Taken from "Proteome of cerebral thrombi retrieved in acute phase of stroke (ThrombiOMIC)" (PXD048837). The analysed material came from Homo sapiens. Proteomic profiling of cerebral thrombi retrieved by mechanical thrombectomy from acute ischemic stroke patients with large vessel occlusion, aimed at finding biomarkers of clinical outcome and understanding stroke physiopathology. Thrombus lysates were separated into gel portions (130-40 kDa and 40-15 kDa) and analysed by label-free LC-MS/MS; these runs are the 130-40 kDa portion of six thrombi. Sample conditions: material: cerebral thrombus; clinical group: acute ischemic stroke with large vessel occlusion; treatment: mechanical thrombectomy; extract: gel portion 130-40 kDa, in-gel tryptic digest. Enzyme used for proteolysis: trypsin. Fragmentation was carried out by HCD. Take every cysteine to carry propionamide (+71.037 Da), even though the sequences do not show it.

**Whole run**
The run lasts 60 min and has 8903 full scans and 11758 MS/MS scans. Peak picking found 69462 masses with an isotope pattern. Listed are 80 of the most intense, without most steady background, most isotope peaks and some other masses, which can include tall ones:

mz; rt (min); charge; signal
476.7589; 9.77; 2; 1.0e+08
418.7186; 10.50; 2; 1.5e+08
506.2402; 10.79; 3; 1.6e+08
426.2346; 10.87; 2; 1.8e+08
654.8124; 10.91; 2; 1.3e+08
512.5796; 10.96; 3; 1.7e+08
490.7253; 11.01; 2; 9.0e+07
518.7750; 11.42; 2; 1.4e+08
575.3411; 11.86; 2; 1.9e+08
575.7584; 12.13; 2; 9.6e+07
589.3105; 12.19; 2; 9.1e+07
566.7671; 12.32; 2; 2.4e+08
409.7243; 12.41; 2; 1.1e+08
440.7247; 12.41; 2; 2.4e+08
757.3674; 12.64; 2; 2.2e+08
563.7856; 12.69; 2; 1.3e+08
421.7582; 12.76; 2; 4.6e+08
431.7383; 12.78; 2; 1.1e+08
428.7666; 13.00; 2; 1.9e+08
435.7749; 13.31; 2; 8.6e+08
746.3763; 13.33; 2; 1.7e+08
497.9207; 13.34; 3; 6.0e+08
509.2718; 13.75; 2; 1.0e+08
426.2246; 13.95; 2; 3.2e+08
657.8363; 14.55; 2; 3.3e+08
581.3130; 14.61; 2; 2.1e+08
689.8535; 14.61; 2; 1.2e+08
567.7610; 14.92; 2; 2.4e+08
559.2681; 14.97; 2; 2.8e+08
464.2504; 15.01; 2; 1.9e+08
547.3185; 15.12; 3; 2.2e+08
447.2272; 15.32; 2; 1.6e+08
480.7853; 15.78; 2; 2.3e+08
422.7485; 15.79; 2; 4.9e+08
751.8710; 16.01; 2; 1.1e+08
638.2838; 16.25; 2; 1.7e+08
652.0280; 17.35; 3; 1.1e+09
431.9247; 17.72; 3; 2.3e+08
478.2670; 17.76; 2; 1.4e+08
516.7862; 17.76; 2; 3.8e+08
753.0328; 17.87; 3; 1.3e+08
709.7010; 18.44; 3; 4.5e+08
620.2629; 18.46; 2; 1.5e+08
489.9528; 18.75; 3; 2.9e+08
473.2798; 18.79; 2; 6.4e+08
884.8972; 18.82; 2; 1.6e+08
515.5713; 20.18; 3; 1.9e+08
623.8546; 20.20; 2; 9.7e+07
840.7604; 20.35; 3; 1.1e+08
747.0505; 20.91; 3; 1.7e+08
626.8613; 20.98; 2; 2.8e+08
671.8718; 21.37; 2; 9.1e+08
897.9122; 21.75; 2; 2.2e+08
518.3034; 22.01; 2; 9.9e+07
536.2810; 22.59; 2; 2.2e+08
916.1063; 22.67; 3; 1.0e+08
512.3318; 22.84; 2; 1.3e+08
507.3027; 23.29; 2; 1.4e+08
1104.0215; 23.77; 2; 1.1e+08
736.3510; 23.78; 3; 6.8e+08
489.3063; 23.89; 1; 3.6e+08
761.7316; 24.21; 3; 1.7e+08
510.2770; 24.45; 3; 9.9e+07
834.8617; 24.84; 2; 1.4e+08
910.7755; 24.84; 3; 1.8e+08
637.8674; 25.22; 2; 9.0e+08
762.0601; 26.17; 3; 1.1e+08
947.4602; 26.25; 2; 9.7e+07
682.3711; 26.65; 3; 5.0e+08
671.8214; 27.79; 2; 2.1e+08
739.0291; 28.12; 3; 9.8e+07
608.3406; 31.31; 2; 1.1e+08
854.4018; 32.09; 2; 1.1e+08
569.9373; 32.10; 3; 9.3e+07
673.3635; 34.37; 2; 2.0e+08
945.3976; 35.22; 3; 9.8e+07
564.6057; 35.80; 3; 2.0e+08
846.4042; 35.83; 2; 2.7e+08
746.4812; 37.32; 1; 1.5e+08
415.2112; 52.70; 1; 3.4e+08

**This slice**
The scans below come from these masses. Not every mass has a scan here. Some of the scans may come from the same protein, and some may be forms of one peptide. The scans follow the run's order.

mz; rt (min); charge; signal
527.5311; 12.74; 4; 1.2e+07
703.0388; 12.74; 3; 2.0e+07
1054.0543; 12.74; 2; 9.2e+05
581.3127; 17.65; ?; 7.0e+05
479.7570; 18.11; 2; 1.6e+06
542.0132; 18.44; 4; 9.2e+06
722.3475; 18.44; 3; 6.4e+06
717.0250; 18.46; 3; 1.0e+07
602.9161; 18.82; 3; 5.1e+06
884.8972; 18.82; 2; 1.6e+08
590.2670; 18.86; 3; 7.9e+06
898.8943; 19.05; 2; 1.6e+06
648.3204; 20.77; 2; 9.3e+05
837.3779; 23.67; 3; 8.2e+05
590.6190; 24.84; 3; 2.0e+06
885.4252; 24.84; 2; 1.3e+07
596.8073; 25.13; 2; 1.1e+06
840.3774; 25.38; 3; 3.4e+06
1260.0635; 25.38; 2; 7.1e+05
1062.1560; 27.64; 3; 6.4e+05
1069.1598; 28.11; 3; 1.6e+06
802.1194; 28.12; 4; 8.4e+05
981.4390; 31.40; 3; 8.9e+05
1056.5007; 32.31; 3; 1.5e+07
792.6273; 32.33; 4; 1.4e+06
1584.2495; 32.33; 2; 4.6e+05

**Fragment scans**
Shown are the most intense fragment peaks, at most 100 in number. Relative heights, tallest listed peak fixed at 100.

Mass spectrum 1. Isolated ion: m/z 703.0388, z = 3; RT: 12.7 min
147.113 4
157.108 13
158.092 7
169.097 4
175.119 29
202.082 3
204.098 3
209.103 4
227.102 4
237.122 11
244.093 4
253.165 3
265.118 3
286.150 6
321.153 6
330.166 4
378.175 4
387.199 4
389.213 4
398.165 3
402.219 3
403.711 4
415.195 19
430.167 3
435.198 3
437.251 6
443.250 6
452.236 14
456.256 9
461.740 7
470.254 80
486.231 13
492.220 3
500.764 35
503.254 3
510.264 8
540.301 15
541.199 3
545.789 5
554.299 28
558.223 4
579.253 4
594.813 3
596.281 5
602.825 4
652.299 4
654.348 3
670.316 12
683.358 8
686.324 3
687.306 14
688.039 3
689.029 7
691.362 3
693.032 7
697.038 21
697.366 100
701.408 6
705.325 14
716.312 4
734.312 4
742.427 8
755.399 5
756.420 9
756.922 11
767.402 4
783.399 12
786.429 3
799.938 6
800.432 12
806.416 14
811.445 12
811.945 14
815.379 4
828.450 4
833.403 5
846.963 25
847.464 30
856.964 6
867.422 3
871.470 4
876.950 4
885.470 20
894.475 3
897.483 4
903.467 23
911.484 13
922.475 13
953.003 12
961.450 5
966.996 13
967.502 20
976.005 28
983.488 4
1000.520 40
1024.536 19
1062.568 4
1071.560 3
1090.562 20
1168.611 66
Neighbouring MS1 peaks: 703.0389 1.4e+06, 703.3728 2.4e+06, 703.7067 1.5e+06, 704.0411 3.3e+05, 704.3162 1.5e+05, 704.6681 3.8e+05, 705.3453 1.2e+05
Annotated peaks: 175.119 y1 +R, 596.281 y6, 806.416 y8 +PI, 403.711 y8++, 903.467 y9 +P, 452.236 y9++, 1000.520 y10 +P, 500.764 y10++, 1071.560 y11 +A, 1168.611 y12 +P, 811.445 y16++, 846.963 y17++ +A, 911.484 y18++ +E, 976.005 y19++ +E, 286.150 b2 +RE, 415.195 b3 +E, 486.231 b4 +A, 670.316 b6 +PS, 783.399 b7 +L, 470.254 b8++ +R, 554.299 b10++ +PA, 602.825 b11++ +P, 756.420 b14++ +PPI, 799.938 b15++ +S, 828.450 b16++ +G, 856.964 b17++ +G, 885.470 b18++ +G, 966.996 b19++ +Y, 157.108 y1-H2O, 158.092 y1-NH3, 321.153 y2-NH3, 378.175 y3-NH3, 435.198 y4-NH3, 492.220 y5-NH3, 579.253 y6-NH3, 983.488 y10-NH3, 654.348 y13-NH3++, 398.165 b3-NH3, 652.299 b6-H2O, 922.475 b8-NH3, 461.740 b8-NH3++, 510.264 b9-NH3++, 1090.562 b10-NH3, 545.789 b10-NH3++, 876.950 b18-NH3++, 387.199 a3, 697.038 prec-H2O+++, 697.366 prec-NH3+++, 169.097 int AP, 202.082 int SGG, 756.922 b14++ isotope, 811.945 y16++ isotope, 847.464 y17++ isotope, 967.502 b19++ isotope
Peptide call: REEAPSLRPAPPPISGGGYR, probability 99%

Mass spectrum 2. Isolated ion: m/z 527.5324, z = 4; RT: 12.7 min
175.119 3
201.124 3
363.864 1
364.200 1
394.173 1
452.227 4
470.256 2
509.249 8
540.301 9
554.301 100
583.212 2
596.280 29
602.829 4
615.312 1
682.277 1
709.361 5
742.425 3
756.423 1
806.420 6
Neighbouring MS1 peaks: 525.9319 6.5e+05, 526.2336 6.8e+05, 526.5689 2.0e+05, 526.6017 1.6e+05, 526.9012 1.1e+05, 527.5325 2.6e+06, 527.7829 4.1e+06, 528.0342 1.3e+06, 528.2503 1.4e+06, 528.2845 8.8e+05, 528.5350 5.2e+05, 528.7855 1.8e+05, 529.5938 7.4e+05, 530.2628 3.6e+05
Same neutral mass as scan 1, at another charge and at about the same time. Shared peaks include scan 1's b8++, b10++, b11++, b14++, y1, y6 and y8.
Annotated peaks: 175.119 y1 +R, 452.227 y4 +GGY, 509.249 y5 +G, 596.280 y6 +S, 709.361 y7 +I, 806.420 y8 +P, 470.256 b8++, 554.301 b10++ +PA, 602.829 b11++ +P, 756.423 b14++ +PPI, 201.124 int SL
Peptide call: REEAPSLRPAPPPISGGGYR, probability 90%

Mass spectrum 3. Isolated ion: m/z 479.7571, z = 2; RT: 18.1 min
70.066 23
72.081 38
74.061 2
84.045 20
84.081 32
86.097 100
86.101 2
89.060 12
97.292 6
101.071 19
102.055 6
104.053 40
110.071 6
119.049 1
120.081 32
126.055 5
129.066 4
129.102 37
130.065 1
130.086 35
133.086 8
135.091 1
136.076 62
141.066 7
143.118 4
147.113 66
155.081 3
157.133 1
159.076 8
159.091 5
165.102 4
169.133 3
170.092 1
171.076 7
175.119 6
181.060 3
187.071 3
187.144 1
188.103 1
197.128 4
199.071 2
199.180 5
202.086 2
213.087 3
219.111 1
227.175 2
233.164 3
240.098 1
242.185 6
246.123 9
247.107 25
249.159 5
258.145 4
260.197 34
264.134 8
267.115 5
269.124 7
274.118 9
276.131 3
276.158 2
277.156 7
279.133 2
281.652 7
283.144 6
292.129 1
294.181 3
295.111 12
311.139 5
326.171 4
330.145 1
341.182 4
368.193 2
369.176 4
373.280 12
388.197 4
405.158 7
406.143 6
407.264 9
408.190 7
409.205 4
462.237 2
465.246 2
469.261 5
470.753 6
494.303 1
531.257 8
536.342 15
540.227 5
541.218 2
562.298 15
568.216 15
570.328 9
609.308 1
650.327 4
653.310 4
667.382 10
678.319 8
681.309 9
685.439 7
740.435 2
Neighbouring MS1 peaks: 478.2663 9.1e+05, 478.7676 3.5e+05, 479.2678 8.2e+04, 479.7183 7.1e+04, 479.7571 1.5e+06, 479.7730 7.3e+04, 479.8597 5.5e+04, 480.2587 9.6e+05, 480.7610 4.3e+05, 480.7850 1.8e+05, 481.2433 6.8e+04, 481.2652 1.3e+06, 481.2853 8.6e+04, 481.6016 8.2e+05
Annotated peaks: 147.113 y1 +K, 260.197 y2 +L, 373.280 y3 +L, 536.342 y4 +Y, 667.382 y5 +M, 292.129 b2 +QY, 129.102 y1-H2O, 130.086 y1-NH3, 242.185 y2-H2O, 274.118 b2-H2O, 405.158 b3-H2O, 406.143 b3-NH3, 568.216 b4-H2O, 681.309 b5-H2O, 101.071 a1, 264.134 a2, 470.753 prec-H2O++, 199.180 int LL-CO, 227.175 int LL, 249.159 int YL-CO, 267.115 int YM-CO, 277.156 int YL, 295.111 int YM, 84.045 imm Q-NH3, 84.081 imm K-NH3, 86.097 imm L/I, 104.053 imm M, 136.076 imm Y
Peptide call: QYMYLLK, probability 98%

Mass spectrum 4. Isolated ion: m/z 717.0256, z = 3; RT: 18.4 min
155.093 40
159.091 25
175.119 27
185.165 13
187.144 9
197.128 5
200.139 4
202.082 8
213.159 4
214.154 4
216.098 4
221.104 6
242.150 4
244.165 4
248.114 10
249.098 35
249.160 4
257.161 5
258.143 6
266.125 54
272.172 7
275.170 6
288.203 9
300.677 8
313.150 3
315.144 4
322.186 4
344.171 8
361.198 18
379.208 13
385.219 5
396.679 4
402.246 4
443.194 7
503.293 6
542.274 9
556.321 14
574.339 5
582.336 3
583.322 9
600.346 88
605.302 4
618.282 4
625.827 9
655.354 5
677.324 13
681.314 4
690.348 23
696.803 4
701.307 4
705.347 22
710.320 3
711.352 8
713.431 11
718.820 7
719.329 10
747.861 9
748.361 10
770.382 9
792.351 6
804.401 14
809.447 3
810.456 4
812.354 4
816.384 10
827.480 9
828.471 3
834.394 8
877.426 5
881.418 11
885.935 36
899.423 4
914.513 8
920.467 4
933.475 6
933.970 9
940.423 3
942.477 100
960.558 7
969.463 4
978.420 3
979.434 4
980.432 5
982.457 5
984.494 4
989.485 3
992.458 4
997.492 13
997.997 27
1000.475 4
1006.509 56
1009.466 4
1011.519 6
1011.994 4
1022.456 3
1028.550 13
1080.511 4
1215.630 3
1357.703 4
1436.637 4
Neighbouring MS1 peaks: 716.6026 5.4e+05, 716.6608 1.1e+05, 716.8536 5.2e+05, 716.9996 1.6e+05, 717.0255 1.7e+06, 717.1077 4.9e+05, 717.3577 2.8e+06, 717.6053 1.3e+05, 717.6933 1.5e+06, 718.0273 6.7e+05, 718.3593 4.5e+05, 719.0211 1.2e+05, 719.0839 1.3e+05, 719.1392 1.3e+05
Annotated peaks: nothing assigned
Peptide call: none found

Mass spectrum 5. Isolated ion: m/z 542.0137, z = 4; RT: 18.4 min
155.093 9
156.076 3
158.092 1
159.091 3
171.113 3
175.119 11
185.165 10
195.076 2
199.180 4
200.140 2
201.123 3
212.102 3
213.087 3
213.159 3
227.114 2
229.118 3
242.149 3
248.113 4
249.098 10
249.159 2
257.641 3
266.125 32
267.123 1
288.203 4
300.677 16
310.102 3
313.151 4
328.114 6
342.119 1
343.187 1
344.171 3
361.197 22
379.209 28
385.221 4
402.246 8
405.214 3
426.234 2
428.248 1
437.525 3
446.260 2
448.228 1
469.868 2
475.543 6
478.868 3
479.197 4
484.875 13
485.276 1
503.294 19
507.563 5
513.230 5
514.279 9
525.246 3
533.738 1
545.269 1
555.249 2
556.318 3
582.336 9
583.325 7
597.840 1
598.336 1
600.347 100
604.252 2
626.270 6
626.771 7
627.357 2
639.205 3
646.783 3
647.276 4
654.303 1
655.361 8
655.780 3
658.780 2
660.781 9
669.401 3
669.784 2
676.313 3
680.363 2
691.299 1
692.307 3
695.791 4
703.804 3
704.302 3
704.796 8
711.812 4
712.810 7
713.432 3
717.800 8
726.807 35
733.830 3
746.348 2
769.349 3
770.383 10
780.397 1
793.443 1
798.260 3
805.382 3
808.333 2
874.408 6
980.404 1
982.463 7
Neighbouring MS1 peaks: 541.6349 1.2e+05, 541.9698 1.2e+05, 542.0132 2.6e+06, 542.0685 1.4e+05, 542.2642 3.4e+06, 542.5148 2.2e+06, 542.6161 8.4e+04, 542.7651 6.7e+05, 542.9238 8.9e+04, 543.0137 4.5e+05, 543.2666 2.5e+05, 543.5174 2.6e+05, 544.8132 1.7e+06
Annotated peaks: 175.119 y1 +R, 288.203 y2 +L, 402.246 y3 +N, 503.294 y4 +T, 600.347 y5 +P, 300.677 y5++, 713.432 y6 +I, 266.125 b2 +HQ, 379.209 b3 +L, 655.361 b5 +YI, 808.333 b6 +D(+37.95), 626.270 b10++, 669.784 b11++ +S, 726.807 b12++ +N, 158.092 y1-NH3, 385.221 y3-NH3, 582.336 y5-H2O, 583.325 y5-NH3, 248.113 b2-H2O, 249.098 b2-NH3, 361.197 b3-H2O, 525.246 b4-NH3, 660.781 b11-H2O++, 717.800 b12-H2O++, 627.357 a5, 201.123 int TV, 242.149 int QL, 313.151 int PTN, 405.214 int QLY, 426.234 int NIPT, 626.771 b10++ isotope
Peptide call: HQLYIDETVNSNIPTNLR, carrying a calcium ion in place of two protons (+37.947 Da) at an undetermined site, probability 90%

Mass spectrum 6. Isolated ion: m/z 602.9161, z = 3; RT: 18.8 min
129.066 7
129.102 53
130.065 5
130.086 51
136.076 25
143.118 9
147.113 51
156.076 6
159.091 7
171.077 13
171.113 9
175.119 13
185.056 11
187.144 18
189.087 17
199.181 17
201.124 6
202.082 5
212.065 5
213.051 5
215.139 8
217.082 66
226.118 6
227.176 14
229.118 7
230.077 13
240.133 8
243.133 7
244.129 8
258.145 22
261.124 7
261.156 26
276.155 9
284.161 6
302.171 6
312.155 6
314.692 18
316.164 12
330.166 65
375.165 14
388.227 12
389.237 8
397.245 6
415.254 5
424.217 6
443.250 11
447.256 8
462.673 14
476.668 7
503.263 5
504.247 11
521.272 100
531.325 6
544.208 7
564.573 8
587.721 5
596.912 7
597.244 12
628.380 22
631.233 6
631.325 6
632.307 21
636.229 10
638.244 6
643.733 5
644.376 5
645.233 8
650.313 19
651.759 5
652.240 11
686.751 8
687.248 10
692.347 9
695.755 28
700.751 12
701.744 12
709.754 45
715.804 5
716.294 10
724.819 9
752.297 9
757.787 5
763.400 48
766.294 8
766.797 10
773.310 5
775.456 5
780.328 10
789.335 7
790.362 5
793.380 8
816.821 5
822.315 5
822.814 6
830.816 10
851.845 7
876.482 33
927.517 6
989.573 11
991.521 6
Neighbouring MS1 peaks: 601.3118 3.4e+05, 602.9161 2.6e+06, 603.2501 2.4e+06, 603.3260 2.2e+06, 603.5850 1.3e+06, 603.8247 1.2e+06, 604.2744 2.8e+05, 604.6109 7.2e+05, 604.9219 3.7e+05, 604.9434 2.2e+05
Annotated peaks: 147.113 y1 +K, 276.155 y2 +E, 389.237 y3 +L, 692.347 y6 +SSE, 724.819 y12++, 789.335 y13++ +E, 564.573 y14+++ +N, 230.077 b2 +DN, 129.102 y1-H2O, 130.086 y1-NH3, 258.145 y2-H2O, 715.804 y12-H2O++, 716.294 y12-NH3++, 780.328 y13-H2O++, 212.065 b2-H2O, 213.051 b2-NH3, 202.082 a2, 596.912 prec-H2O+++, 597.244 prec-NH3+++, 136.076 imm Y
Peptide call: DNENVVNEYSSELEK and a calcium ion in place of two protons (+37.947 Da), position not fixed by the fragments, probability 40%

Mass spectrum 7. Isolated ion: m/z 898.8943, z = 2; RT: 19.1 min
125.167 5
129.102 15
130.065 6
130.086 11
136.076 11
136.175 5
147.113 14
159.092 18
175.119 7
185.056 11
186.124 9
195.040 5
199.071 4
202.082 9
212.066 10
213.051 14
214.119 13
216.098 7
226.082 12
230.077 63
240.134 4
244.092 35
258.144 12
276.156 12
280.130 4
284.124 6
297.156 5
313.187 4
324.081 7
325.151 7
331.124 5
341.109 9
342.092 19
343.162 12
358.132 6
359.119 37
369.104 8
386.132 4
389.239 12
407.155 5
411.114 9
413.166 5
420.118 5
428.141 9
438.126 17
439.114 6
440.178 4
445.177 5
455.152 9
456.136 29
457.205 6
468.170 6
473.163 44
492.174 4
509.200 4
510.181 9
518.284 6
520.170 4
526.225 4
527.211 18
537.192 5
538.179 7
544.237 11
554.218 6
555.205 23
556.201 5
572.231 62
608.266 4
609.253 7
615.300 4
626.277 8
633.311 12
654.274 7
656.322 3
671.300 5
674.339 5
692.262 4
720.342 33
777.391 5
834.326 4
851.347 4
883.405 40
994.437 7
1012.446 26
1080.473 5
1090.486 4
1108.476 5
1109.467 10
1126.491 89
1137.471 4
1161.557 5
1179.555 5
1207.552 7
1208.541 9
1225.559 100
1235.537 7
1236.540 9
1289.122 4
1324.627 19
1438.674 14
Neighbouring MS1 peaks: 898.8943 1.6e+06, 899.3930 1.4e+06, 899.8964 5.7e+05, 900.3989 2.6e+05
Annotated peaks: 147.113 y1 +K, 276.156 y2 +E, 389.239 y3 +L, 518.284 y4 +E, 633.311 y5 +S(+27.99), 720.342 y6 +S, 883.405 y7 +Y, 1012.446 y8 +E, 1126.491 y9 +N, 1225.559 y10 +V, 1324.627 y11 +V, 1438.674 y12 +N, 230.077 b2 +DN, 359.119 b3 +E, 473.163 b4 +N, 572.231 b5 +V, 671.300 b6 +V, 129.102 y1-H2O, 130.086 y1-NH3, 258.144 y2-H2O, 615.300 y5-H2O, 994.437 y8-H2O, 1108.476 y9-H2O, 1109.467 y9-NH3, 1207.552 y10-H2O, 1208.541 y10-NH3, 212.066 b2-H2O, 213.051 b2-NH3, 341.109 b3-H2O, 342.092 b3-NH3, 455.152 b4-H2O, 456.136 b4-NH3, 554.218 b5-H2O, 555.205 b5-NH3, 654.274 b6-NH3, 202.082 a2, 331.124 a3, 544.237 a5, 186.124 int NV-CO, 214.119 int NV, 216.098 int NE-CO, 226.082 int NE-H2O, 244.092 int NE, 313.187 int NVV, 325.151 int ENV-H2O, 343.162 int ENV, 407.155 int NEY, 457.205 int NENV, 136.076 imm Y
Peptide call: DNENVVNEYSS(+27.99)ELEK, probability 90%

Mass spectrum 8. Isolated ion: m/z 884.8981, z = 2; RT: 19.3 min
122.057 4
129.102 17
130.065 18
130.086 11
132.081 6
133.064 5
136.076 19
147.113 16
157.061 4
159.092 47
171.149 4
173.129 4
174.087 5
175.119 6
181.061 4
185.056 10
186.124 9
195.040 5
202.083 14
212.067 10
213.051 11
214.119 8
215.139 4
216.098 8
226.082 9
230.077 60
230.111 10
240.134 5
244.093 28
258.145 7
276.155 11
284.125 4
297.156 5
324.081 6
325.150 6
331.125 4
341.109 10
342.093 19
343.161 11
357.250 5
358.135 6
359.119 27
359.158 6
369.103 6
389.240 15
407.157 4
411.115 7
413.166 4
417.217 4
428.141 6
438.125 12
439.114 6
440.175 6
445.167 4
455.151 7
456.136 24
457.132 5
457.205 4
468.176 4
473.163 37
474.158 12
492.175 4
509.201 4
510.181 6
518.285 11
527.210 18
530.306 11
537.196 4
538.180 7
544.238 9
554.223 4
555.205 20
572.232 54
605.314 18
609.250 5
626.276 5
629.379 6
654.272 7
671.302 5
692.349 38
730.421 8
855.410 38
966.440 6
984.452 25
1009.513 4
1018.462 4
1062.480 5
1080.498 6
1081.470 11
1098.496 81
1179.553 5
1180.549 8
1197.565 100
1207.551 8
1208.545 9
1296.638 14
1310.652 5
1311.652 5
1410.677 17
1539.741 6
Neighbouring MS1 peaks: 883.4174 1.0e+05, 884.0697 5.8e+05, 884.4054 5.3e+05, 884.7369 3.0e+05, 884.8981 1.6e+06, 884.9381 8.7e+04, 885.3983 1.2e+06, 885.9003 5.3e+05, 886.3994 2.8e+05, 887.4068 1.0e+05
Relative to scan 7, the neutral mass is about 27.99 Da lighter. The peaks in common include scan 7's b3, b4, b5, b6, y1, y2, y3 and y4. Moved by the same mass: scan 7's y5 to 605.314, y6 to 692.349, y7 to 855.410, y8 to 984.452, y9 to 1098.496.
Annotated peaks: 147.113 y1 +K, 276.155 y2 +E, 389.240 y3 +L, 518.285 y4 +E, 605.314 y5 +S, 692.349 y6 +S, 855.410 y7 +Y, 984.452 y8 +E, 1098.496 y9 +N, 1197.565 y10 +V, 1296.638 y11 +V, 1410.677 y12 +N, 230.077 b2 +DN, 359.119 b3 +E, 473.163 b4 +N, 572.232 b5 +V, 671.302 b6 +V, 129.102 y1-H2O, 130.086 y1-NH3, 258.145 y2-H2O, 966.440 y8-H2O, 1081.470 y9-NH3, 1179.553 y10-H2O, 212.067 b2-H2O, 213.051 b2-NH3, 341.109 b3-H2O, 342.093 b3-NH3, 455.151 b4-H2O, 456.136 b4-NH3, 554.223 b5-H2O, 555.205 b5-NH3, 654.272 b6-NH3, 202.083 a2, 331.125 a3, 445.167 a4, 544.238 a5, 186.124 int NV-CO, 214.119 int NV, 216.098 int NE-CO, 226.082 int NE-H2O, 244.093 int NE, 325.150 int ENV-H2O, 343.161 int ENV, 358.135 int NEN, 407.157 int NEY, 457.205 int NENV, 136.076 imm Y
Peptide call: DNENVVNEYSSELEK, probability 99%

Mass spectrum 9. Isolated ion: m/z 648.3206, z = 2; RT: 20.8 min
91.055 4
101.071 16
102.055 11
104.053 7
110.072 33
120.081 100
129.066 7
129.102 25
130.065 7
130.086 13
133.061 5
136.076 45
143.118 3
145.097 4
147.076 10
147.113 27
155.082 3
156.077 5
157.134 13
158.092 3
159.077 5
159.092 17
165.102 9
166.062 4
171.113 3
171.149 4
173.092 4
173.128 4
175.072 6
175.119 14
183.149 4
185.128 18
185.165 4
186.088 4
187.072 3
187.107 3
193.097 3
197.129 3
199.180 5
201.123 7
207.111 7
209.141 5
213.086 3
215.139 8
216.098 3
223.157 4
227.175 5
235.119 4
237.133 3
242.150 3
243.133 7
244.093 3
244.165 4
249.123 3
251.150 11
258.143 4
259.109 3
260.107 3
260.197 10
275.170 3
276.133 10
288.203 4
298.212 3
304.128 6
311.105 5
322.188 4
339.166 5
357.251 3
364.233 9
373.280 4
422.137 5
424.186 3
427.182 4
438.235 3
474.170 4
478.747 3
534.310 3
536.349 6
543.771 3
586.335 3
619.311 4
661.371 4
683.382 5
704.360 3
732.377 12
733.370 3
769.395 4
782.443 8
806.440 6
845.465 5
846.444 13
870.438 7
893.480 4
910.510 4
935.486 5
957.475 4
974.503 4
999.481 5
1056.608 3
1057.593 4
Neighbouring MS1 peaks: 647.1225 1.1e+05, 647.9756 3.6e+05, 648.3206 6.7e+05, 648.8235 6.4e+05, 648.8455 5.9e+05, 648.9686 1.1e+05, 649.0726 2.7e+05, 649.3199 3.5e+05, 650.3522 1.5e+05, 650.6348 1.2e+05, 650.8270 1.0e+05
Compared with scan 3, the neutral mass is about 337.13 Da heavier. The peaks in common include scan 3's y1, y2, y3 and y4.
Annotated peaks: 147.113 y1 +K, 260.197 y2 +L, 373.280 y3 +L, 536.349 y4 +Y, 683.382 y5 +M(+15.99), 846.444 y6 +Y, 974.503 y7 +Q, 175.072 b2 +SS, 129.102 y1-H2O, 130.086 y1-NH3, 782.443 y6-CH4SO, 910.510 y7-CH4SO, 957.475 y7-NH3, 304.128 b3-H2O, 147.076 a2, 474.170 int YM(+15.99)Y, 101.071 imm Q, 104.053 imm M, 120.081 imm F, 136.076 imm Y
Peptide call: SSFQYM(+15.99)YLLK, probability 99%

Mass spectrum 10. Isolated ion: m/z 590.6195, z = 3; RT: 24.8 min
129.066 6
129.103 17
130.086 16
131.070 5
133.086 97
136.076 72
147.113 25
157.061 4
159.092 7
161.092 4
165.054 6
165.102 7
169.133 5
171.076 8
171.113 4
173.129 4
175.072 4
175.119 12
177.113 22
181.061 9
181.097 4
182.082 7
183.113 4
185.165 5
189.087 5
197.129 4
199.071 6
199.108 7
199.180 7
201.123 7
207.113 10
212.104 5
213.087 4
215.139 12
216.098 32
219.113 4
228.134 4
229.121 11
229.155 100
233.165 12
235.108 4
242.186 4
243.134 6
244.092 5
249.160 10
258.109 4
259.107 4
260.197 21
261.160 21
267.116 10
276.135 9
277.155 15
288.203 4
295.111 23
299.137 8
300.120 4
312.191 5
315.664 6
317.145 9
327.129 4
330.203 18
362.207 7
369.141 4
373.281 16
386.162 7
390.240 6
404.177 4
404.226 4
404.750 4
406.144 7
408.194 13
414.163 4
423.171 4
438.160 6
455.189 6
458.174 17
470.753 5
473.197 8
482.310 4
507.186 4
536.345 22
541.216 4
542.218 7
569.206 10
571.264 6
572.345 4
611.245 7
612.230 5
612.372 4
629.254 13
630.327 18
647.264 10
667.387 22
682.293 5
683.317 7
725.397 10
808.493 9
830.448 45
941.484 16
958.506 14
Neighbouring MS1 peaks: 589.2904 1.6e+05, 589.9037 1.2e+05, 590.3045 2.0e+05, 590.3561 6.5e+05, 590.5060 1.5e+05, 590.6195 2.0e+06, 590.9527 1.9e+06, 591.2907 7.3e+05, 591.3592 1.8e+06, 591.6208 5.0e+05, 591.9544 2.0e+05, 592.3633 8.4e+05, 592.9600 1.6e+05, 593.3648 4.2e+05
Against scan 3, this peptide measures about 811.34 Da heavier. The peaks in common include that scan's y1, y2, y3, y4 and y5.
Annotated peaks: 147.113 y1 +K, 260.197 y2 +L, 373.281 y3 +L, 536.345 y4 +Y, 667.387 y5 +M, 830.448 y6 +Y, 958.506 y7 +Q, 216.098 b2 +SQ, 317.145 b3 +T, 404.177 b4 +S, 129.103 y1-H2O, 130.086 y1-NH3, 242.186 y2-H2O, 941.484 y7-NH3, 199.071 b2-NH3, 299.137 b3-H2O, 300.120 b3-NH3, 473.197 b5-H2O, 647.264 b7-H2O, 390.240 int YLL, 408.194 int MYL, 423.171 int QYM, 458.174 int YMY, 136.076 imm Y
Peptide call: SQTSSSSFQYMYLLK, probability 99%

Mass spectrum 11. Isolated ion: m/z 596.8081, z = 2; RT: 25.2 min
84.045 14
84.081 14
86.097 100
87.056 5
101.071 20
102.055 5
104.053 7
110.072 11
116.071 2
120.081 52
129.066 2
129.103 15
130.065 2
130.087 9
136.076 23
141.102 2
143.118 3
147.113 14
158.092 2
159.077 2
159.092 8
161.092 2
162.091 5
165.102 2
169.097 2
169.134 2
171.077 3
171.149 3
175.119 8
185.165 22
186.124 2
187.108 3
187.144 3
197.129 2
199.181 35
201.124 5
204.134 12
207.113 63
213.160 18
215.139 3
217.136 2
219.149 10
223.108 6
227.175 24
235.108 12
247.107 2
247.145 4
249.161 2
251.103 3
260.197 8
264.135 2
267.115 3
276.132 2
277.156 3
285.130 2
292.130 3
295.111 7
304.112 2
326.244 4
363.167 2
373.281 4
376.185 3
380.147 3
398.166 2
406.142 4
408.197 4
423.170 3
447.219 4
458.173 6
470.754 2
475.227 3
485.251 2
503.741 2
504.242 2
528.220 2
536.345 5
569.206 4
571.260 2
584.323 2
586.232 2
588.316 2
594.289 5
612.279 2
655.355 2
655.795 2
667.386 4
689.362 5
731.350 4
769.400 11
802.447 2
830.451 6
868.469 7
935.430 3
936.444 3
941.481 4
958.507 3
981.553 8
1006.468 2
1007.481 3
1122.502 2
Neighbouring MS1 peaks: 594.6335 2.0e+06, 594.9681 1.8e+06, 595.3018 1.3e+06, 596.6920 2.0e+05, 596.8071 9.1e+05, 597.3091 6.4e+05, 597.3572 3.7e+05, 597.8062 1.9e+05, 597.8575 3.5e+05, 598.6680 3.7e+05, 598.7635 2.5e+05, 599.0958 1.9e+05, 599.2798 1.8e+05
Against scan 3, this peptide measures about 234.10 Da heavier. Recurring here: that scan's y1, y2, y3, y4 and y5.
Annotated peaks: 147.113 y1 +K, 260.197 y2 +L, 373.281 y3 +L, 536.345 y4 +Y, 667.386 y5 +M, 830.451 y6 +Y, 958.507 y7 +Q, 235.108 b2 +SF, 363.167 b3 +Q, 129.103 y1-H2O, 130.087 y1-NH3, 941.481 y7-NH3, 207.113 a2, 199.181 int LL-CO, 227.175 int LL, 249.161 int YL-CO, 264.135 int QY-CO, 267.115 int YM-CO, 276.132 int FQ, 277.156 int YL, 292.130 int QY, 295.111 int YM, 408.197 int MYL, 423.170 int QYM, 458.173 int YMY, 571.260 int YMYL, 586.232 int QYMY, 84.045 imm Q-NH3, 84.081 imm K-NH3, 86.097 imm L/I, 101.071 imm Q, 104.053 imm M, 120.081 imm F, 136.076 imm Y
Peptide call: SFQYMYLLK, probability 98%

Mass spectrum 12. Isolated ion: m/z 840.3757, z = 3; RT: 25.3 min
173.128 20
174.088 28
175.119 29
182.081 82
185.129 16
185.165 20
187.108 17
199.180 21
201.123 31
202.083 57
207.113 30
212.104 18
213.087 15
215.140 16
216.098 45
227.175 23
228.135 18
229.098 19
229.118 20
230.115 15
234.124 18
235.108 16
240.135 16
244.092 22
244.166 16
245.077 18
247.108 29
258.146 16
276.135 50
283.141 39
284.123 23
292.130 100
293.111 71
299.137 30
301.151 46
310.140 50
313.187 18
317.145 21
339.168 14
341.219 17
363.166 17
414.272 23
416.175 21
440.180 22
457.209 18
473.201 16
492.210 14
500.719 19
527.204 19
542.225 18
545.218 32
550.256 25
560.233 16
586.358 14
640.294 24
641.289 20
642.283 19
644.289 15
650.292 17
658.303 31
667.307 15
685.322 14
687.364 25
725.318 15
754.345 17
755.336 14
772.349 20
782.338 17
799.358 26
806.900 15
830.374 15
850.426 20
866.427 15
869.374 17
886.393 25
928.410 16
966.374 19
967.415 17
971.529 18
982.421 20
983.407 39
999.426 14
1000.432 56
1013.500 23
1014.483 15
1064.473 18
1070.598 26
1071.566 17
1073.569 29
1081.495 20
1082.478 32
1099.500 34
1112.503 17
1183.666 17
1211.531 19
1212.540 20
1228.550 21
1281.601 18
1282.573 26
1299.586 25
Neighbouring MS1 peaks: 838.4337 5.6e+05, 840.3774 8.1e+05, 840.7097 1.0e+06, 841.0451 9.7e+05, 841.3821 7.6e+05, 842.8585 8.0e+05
Annotated peaks: 182.081 y1 +Y, 310.140 y2 +Q, 457.209 y3 +F, 202.083 b2 +NS, 301.151 b3 +V, 416.175 b4 +D, 545.218 b5 +E, 658.303 b6 +L, 772.349 b7 +N, 886.393 b8 +N, 1000.432 b9 +N, 1099.500 b10 +V, 1228.550 b11 +E, 1299.586 b12 +A, 292.130 y2-H2O, 293.111 y2-NH3, 440.180 y3-NH3, 283.141 b3-H2O, 284.123 b3-NH3, 527.204 b5-H2O, 640.294 b6-H2O, 754.345 b7-H2O, 869.374 b8-NH3, 982.421 b9-H2O, 983.407 b9-NH3, 1081.495 b10-H2O, 1082.478 b10-NH3, 1211.531 b11-NH3, 1282.573 b12-NH3, 174.088 a2, 187.108 int SV, 201.123 int VE-CO, 207.113 int SF-CO, 212.104 int QT-H2O, 216.098 int SQ, 228.135 int LN, 229.118 int VE, 230.115 int QT, 235.108 int SF, 240.135 int AVS-H2O, 245.077 int DE, 258.146 int AVS, 276.135 int FQ, 299.137 int SQT-H2O, 317.145 int SQT, 363.166 int SFQ, 1212.540 b11-NH3 isotope
Peptide call: NSVDELNNNVEAVSQTSSSSFQY, probability 99%

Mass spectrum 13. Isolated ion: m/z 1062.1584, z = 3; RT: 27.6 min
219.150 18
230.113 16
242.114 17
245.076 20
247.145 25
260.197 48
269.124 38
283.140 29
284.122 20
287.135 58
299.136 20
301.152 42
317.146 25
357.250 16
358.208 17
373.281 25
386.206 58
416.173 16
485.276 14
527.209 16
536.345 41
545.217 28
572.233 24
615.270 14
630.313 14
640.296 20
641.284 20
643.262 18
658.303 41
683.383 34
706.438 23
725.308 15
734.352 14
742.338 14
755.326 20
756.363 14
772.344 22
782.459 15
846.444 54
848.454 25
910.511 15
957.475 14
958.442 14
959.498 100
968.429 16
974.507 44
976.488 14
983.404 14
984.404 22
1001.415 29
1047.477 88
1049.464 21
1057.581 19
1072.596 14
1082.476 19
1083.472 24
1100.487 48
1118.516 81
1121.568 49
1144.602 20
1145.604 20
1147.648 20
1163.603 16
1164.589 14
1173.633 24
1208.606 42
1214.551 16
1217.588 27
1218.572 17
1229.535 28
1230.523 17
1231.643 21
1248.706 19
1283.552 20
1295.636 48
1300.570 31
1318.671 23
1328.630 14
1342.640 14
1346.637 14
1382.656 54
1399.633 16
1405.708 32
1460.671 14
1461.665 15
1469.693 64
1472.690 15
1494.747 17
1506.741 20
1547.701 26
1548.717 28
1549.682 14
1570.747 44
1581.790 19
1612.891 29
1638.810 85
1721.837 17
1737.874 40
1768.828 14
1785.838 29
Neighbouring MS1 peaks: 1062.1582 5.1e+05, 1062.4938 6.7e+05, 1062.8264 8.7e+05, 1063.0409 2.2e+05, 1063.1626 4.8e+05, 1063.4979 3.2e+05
Against scan 9, the neutral mass is about 1888.83 Da heavier. Shared peaks include scan 9's y2, y3, y4, y5, y6 and y7.
Annotated peaks: 260.197 y2 +LK, 373.281 y3 +L, 536.345 y4 +Y, 683.383 y5 +M(+15.99), 846.444 y6 +Y, 974.507 y7 +Q, 1121.568 y8 +F, 1208.606 y9 +S, 1295.636 y10 +S, 1382.656 y11 +S, 1469.693 y12 +S, 1570.747 y13 +T, 1785.838 y15 +SQ, 301.152 b3 +NSV, 416.173 b4 +D, 545.217 b5 +E, 658.303 b6 +L, 772.344 b7 +N, 1001.415 b9 +NN(+0.98), 1100.487 b10 +V, 1229.535 b11 +E, 1300.570 b12 +A, 1399.633 b13 +V, 957.475 y7-NH3, 1144.602 y9-CH4SO, 1231.643 y10-CH4SO, 1318.671 y11-CH4SO, 1405.708 y12-CH4SO, 1506.741 y13-CH4SO, 1721.837 y15-CH4SO, 1768.828 y15-NH3, 283.140 b3-H2O, 284.122 b3-NH3, 527.209 b5-H2O, 640.296 b6-H2O, 641.284 b6-NH3, 755.326 b7-NH3, 983.404 b9-H2O, 984.404 b9-NH3, 1082.476 b10-H2O, 1083.472 b10-NH3, 1283.552 b12-NH3, 630.313 a6, 230.113 int QT, 245.076 int DE, 299.136 int SQT-H2O, 317.146 int SQT, 386.206 int AVSQ, 1145.604 y9-CH4SO isotope
Peptide call: NSVDELNNN(+0.98)VEAVSQTSSSSFQYM(+15.99)YLLK, probability 65% / NSVDELNN(+0.98)NVEAVSQTSSSSFQYM(+15.99)YLLK, probability 30%
Too few site-determining ions to place the modification firmly.

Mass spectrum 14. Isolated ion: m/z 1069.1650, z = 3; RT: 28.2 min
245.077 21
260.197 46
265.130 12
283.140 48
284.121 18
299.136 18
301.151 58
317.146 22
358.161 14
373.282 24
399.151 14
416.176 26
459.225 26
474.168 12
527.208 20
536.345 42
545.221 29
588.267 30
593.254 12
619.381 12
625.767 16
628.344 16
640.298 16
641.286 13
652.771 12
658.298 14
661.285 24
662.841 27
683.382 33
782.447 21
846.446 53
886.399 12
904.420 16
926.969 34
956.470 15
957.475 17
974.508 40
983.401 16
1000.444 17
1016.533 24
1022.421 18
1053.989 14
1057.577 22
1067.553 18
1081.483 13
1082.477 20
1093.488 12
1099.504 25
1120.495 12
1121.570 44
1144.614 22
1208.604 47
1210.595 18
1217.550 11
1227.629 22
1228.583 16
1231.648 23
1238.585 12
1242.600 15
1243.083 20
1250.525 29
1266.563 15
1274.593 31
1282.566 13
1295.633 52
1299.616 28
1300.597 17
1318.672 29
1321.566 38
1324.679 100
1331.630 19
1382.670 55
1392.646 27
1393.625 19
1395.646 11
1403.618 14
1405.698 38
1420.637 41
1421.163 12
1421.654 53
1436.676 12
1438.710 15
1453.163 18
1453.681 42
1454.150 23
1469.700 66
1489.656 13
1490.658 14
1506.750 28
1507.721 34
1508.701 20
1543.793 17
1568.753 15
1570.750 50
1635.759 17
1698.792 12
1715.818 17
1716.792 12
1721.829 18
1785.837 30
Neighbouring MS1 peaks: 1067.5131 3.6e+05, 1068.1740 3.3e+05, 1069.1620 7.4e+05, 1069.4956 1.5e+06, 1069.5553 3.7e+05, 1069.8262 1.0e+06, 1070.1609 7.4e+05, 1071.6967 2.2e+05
Compared with scan 9, the neutral mass is about 1909.85 Da heavier. Shared peaks include scan 9's y2, y3, y4, y5, y6 and y7.
Annotated peaks: 260.197 y2 +LK, 373.282 y3 +L, 536.345 y4 +Y, 683.382 y5 +M(+15.99), 846.446 y6 +Y, 974.508 y7 +Q, 1121.570 y8 +F, 1208.604 y9 +S, 1295.633 y10 +S, 1382.670 y11 +S, 1469.700 y12 +S, 1570.750 y13 +T, 1698.792 y14 +Q, 1785.837 y15 +S, 1053.989 y18++ +E(+21.98)AV, 1274.593 y22++, 1395.646 y24++ +EL, 1453.163 y25++ +D, 301.151 b3 +NSV, 416.176 b4 +D, 545.221 b5 +E, 658.298 b6 +L, 886.399 b8 +NN, 1000.444 b9 +N, 1099.504 b10 +V, 1250.525 b11 +E(+21.98), 1321.566 b12 +A, 1420.637 b13 +V, 619.381 y5-CH4SO, 782.447 y6-CH4SO, 957.475 y7-NH3, 1057.577 y8-CH4SO, 1318.672 y11-CH4SO, 1405.698 y12-CH4SO, 1506.750 y13-CH4SO, 1421.163 y25-CH4SO++, 283.140 b3-H2O, 284.121 b3-NH3, 399.151 b4-NH3, 527.208 b5-H2O, 640.298 b6-H2O, 641.286 b6-NH3, 983.401 b9-NH3, 1081.483 b10-H2O, 1082.477 b10-NH3, 1403.618 b13-NH3, 1489.656 b14-H2O, 1392.646 a13, 245.077 int DE, 299.136 int SQT-H2O, 317.146 int SQT, 358.161 int DEL, 474.168 int YM(+15.99)Y, 1490.658 b14-H2O isotope
Peptide call: NSVDELNNNVEAVSQTSSSSFQYM(+15.99)YLLK and a sodium ion in place of a proton (+21.982 Da), position not fixed by the fragments, probability 90%

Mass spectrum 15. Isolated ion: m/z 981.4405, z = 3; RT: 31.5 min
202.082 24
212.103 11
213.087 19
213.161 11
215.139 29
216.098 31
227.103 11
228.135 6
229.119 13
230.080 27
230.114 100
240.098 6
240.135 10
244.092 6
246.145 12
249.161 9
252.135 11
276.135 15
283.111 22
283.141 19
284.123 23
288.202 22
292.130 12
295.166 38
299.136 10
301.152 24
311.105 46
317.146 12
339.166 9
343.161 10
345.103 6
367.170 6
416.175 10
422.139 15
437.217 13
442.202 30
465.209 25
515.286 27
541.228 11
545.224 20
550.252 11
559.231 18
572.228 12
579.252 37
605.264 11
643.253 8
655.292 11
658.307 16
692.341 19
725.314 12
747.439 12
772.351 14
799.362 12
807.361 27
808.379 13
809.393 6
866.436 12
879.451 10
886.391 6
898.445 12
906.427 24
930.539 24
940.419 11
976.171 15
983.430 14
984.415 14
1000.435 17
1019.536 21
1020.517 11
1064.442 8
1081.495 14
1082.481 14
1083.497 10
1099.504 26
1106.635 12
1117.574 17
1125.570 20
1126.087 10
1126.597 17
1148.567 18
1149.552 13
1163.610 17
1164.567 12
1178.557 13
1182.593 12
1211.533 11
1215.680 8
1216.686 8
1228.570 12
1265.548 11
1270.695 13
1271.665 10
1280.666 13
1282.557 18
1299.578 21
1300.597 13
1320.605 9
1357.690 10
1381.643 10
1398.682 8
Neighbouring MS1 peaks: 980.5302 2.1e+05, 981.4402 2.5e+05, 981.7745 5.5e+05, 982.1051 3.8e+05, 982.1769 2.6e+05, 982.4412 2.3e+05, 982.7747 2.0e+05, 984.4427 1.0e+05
Relative to scan 14, this peptide measures about 263.17 Da lighter. Recurring here: that scan's b3, b4, b5, b6, b8, b9 and b10.
Annotated peaks: 295.166 y2 +YL, 442.202 y3 +M(+15.99), 605.264 y4 +Y, 202.082 b2 +NS, 301.152 b3 +V, 416.175 b4 +D, 545.224 b5 +E, 658.307 b6 +L, 772.351 b7 +N, 886.391 b8 +N, 1000.435 b9 +N, 1099.504 b10 +V, 1299.578 b12 +EA, 283.141 b3-H2O, 284.123 b3-NH3, 1081.495 b10-H2O, 1082.481 b10-NH3, 1282.557 b12-NH3, 299.136 int SQT-H2O, 317.146 int SQT, 343.161 int NVE
Peptide call: NSVDELNNNVEAVSQTSSSSFQYM(+15.99)YL, probability 99%

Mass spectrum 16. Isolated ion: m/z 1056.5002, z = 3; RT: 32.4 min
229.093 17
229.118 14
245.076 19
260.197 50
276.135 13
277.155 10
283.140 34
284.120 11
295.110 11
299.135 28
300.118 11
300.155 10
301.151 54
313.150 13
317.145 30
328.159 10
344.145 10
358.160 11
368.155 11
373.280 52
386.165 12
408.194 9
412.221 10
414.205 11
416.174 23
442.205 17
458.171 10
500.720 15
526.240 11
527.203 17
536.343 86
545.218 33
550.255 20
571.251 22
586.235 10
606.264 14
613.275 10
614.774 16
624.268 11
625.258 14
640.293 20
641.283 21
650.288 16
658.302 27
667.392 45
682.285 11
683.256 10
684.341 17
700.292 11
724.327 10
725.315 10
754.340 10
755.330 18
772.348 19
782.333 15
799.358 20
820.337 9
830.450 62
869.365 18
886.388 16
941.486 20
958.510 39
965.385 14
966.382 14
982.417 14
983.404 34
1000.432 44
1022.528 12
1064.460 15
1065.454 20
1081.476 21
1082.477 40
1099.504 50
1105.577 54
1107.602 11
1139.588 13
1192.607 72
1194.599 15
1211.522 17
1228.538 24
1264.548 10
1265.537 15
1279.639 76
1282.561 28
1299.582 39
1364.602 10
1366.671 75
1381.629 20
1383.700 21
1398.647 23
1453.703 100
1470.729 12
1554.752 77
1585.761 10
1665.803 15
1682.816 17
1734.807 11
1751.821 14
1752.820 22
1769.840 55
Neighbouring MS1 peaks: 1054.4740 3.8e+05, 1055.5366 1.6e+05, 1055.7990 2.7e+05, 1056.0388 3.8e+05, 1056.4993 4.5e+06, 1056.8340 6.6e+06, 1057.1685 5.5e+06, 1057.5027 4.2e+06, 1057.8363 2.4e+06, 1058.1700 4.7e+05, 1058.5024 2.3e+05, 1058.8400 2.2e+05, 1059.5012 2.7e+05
Against scan 12, this peptide measures about 648.37 Da heavier. The peaks in common include scan 12's b5, b6, b7, b8, b9, b10, b11 and b12. Shifted by that mass: that scan's y1 to 830.450 (y6 here), y2 to 958.510 (y7 here), y3 to 1105.577 (y8 here).
Annotated peaks: 260.197 y2 +LK, 373.280 y3 +L, 536.343 y4 +Y, 667.392 y5 +M, 830.450 y6 +Y, 958.510 y7 +Q, 1105.577 y8 +F, 1192.607 y9 +S, 1279.639 y10 +S, 1366.671 y11 +S, 1453.703 y12 +S, 1554.752 y13 +T, 1682.816 y14 +Q, 1769.840 y15 +S, 301.151 b3 +NSV, 416.174 b4 +D, 545.218 b5 +E, 658.302 b6 +L, 772.348 b7 +N, 886.388 b8 +N, 1000.432 b9 +N, 1099.504 b10 +V, 1228.538 b11 +E, 1299.582 b12 +A, 1398.647 b13 +V, 941.486 y7-NH3, 1751.821 y15-H2O, 1752.820 y15-NH3, 283.140 b3-H2O, 284.120 b3-NH3, 527.203 b5-H2O, 640.293 b6-H2O, 641.283 b6-NH3, 754.340 b7-H2O, 869.365 b8-NH3, 982.417 b9-H2O, 983.404 b9-NH3, 1082.477 b10-NH3, 1211.522 b11-NH3, 1282.561 b12-NH3, 1381.629 b13-NH3, 229.093 int NN, 229.118 int VE, 245.076 int DE, 276.135 int FQ, 277.155 int YL, 295.110 int YM, 299.135 int SQT-H2O, 300.155 int VEA, 317.145 int SQT, 328.159 int NNV, 344.145 int VDE, 358.160 int DEL, 408.194 int MYL, 442.205 int NNNV, 458.171 int YMY, 586.235 int QYMY
Peptide call: NSVDELNNNVEAVSQTSSSSFQYMYLLK, probability 99%

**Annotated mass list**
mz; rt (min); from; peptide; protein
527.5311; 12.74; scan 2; REEAPSLRPAPPPISGGGYR; FGB
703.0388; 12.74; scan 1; REEAPSLRPAPPPISGGGYR; FGB
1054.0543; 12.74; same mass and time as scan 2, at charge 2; REEAPSLRPAPPPISGGGYR; FGB
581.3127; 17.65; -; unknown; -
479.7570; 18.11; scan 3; QYMYLLK; FGB
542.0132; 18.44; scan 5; HQLYIDETVNSNIPTNLR plus a calcium ion in place of two protons (+37.947 Da), site not determined; FGB
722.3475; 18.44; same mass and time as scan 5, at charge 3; HQLYIDETVNSNIPTNLR plus a calcium ion in place of two protons (+37.947 Da), site not determined; FGB
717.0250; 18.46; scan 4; unknown; -
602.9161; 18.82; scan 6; DNENVVNEYSSELEK, carrying a calcium ion in place of two protons (+37.947 Da) at an undetermined site (only a guess); FGB, if the peptide is right
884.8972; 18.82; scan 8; DNENVVNEYSSELEK; FGB
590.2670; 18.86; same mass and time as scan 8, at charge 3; DNENVVNEYSSELEK; FGB
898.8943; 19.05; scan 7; DNENVVNEYSS(+27.99)ELEK; FGB
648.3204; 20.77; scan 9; SSFQYM(+15.99)YLLK; FGB
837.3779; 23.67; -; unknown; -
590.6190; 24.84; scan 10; SQTSSSSFQYMYLLK; FGB
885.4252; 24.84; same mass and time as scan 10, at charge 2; SQTSSSSFQYMYLLK; FGB
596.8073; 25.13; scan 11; SFQYMYLLK; FGB
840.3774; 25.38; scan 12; NSVDELNNNVEAVSQTSSSSFQY; FGB
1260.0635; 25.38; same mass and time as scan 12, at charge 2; NSVDELNNNVEAVSQTSSSSFQY; FGB
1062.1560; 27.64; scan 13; NSVDELNNN(+0.98)VEAVSQTSSSSFQYM(+15.99)YLLK (site uncertain); FGB
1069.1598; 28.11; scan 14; NSVDELNNNVEAVSQTSSSSFQYM(+15.99)YLLK and a sodium ion in place of a proton (+21.982 Da), position not fixed by the fragments; FGB
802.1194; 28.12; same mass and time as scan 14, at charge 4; NSVDELNNNVEAVSQTSSSSFQYM(+15.99)YLLK, carrying a sodium ion in place of a proton (+21.982 Da) at an undetermined site; FGB
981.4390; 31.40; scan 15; NSVDELNNNVEAVSQTSSSSFQYM(+15.99)YL; FGB
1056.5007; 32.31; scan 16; NSVDELNNNVEAVSQTSSSSFQYMYLLK; FGB
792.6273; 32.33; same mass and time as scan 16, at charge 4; NSVDELNNNVEAVSQTSSSSFQYMYLLK; FGB
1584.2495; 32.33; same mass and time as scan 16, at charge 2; NSVDELNNNVEAVSQTSSSSFQYMYLLK; FGB

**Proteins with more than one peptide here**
- Scans 1, 2, 3, 5, 7, 8, 9, 10, 11, 12, 13, 14, 15 and 16: 10 peptides of Fibrinogen beta chain (FGB, P02675). These scans cover residues 53-72, 125-152 and 164-196 of its 491 residues. Scan 6 may belong here too.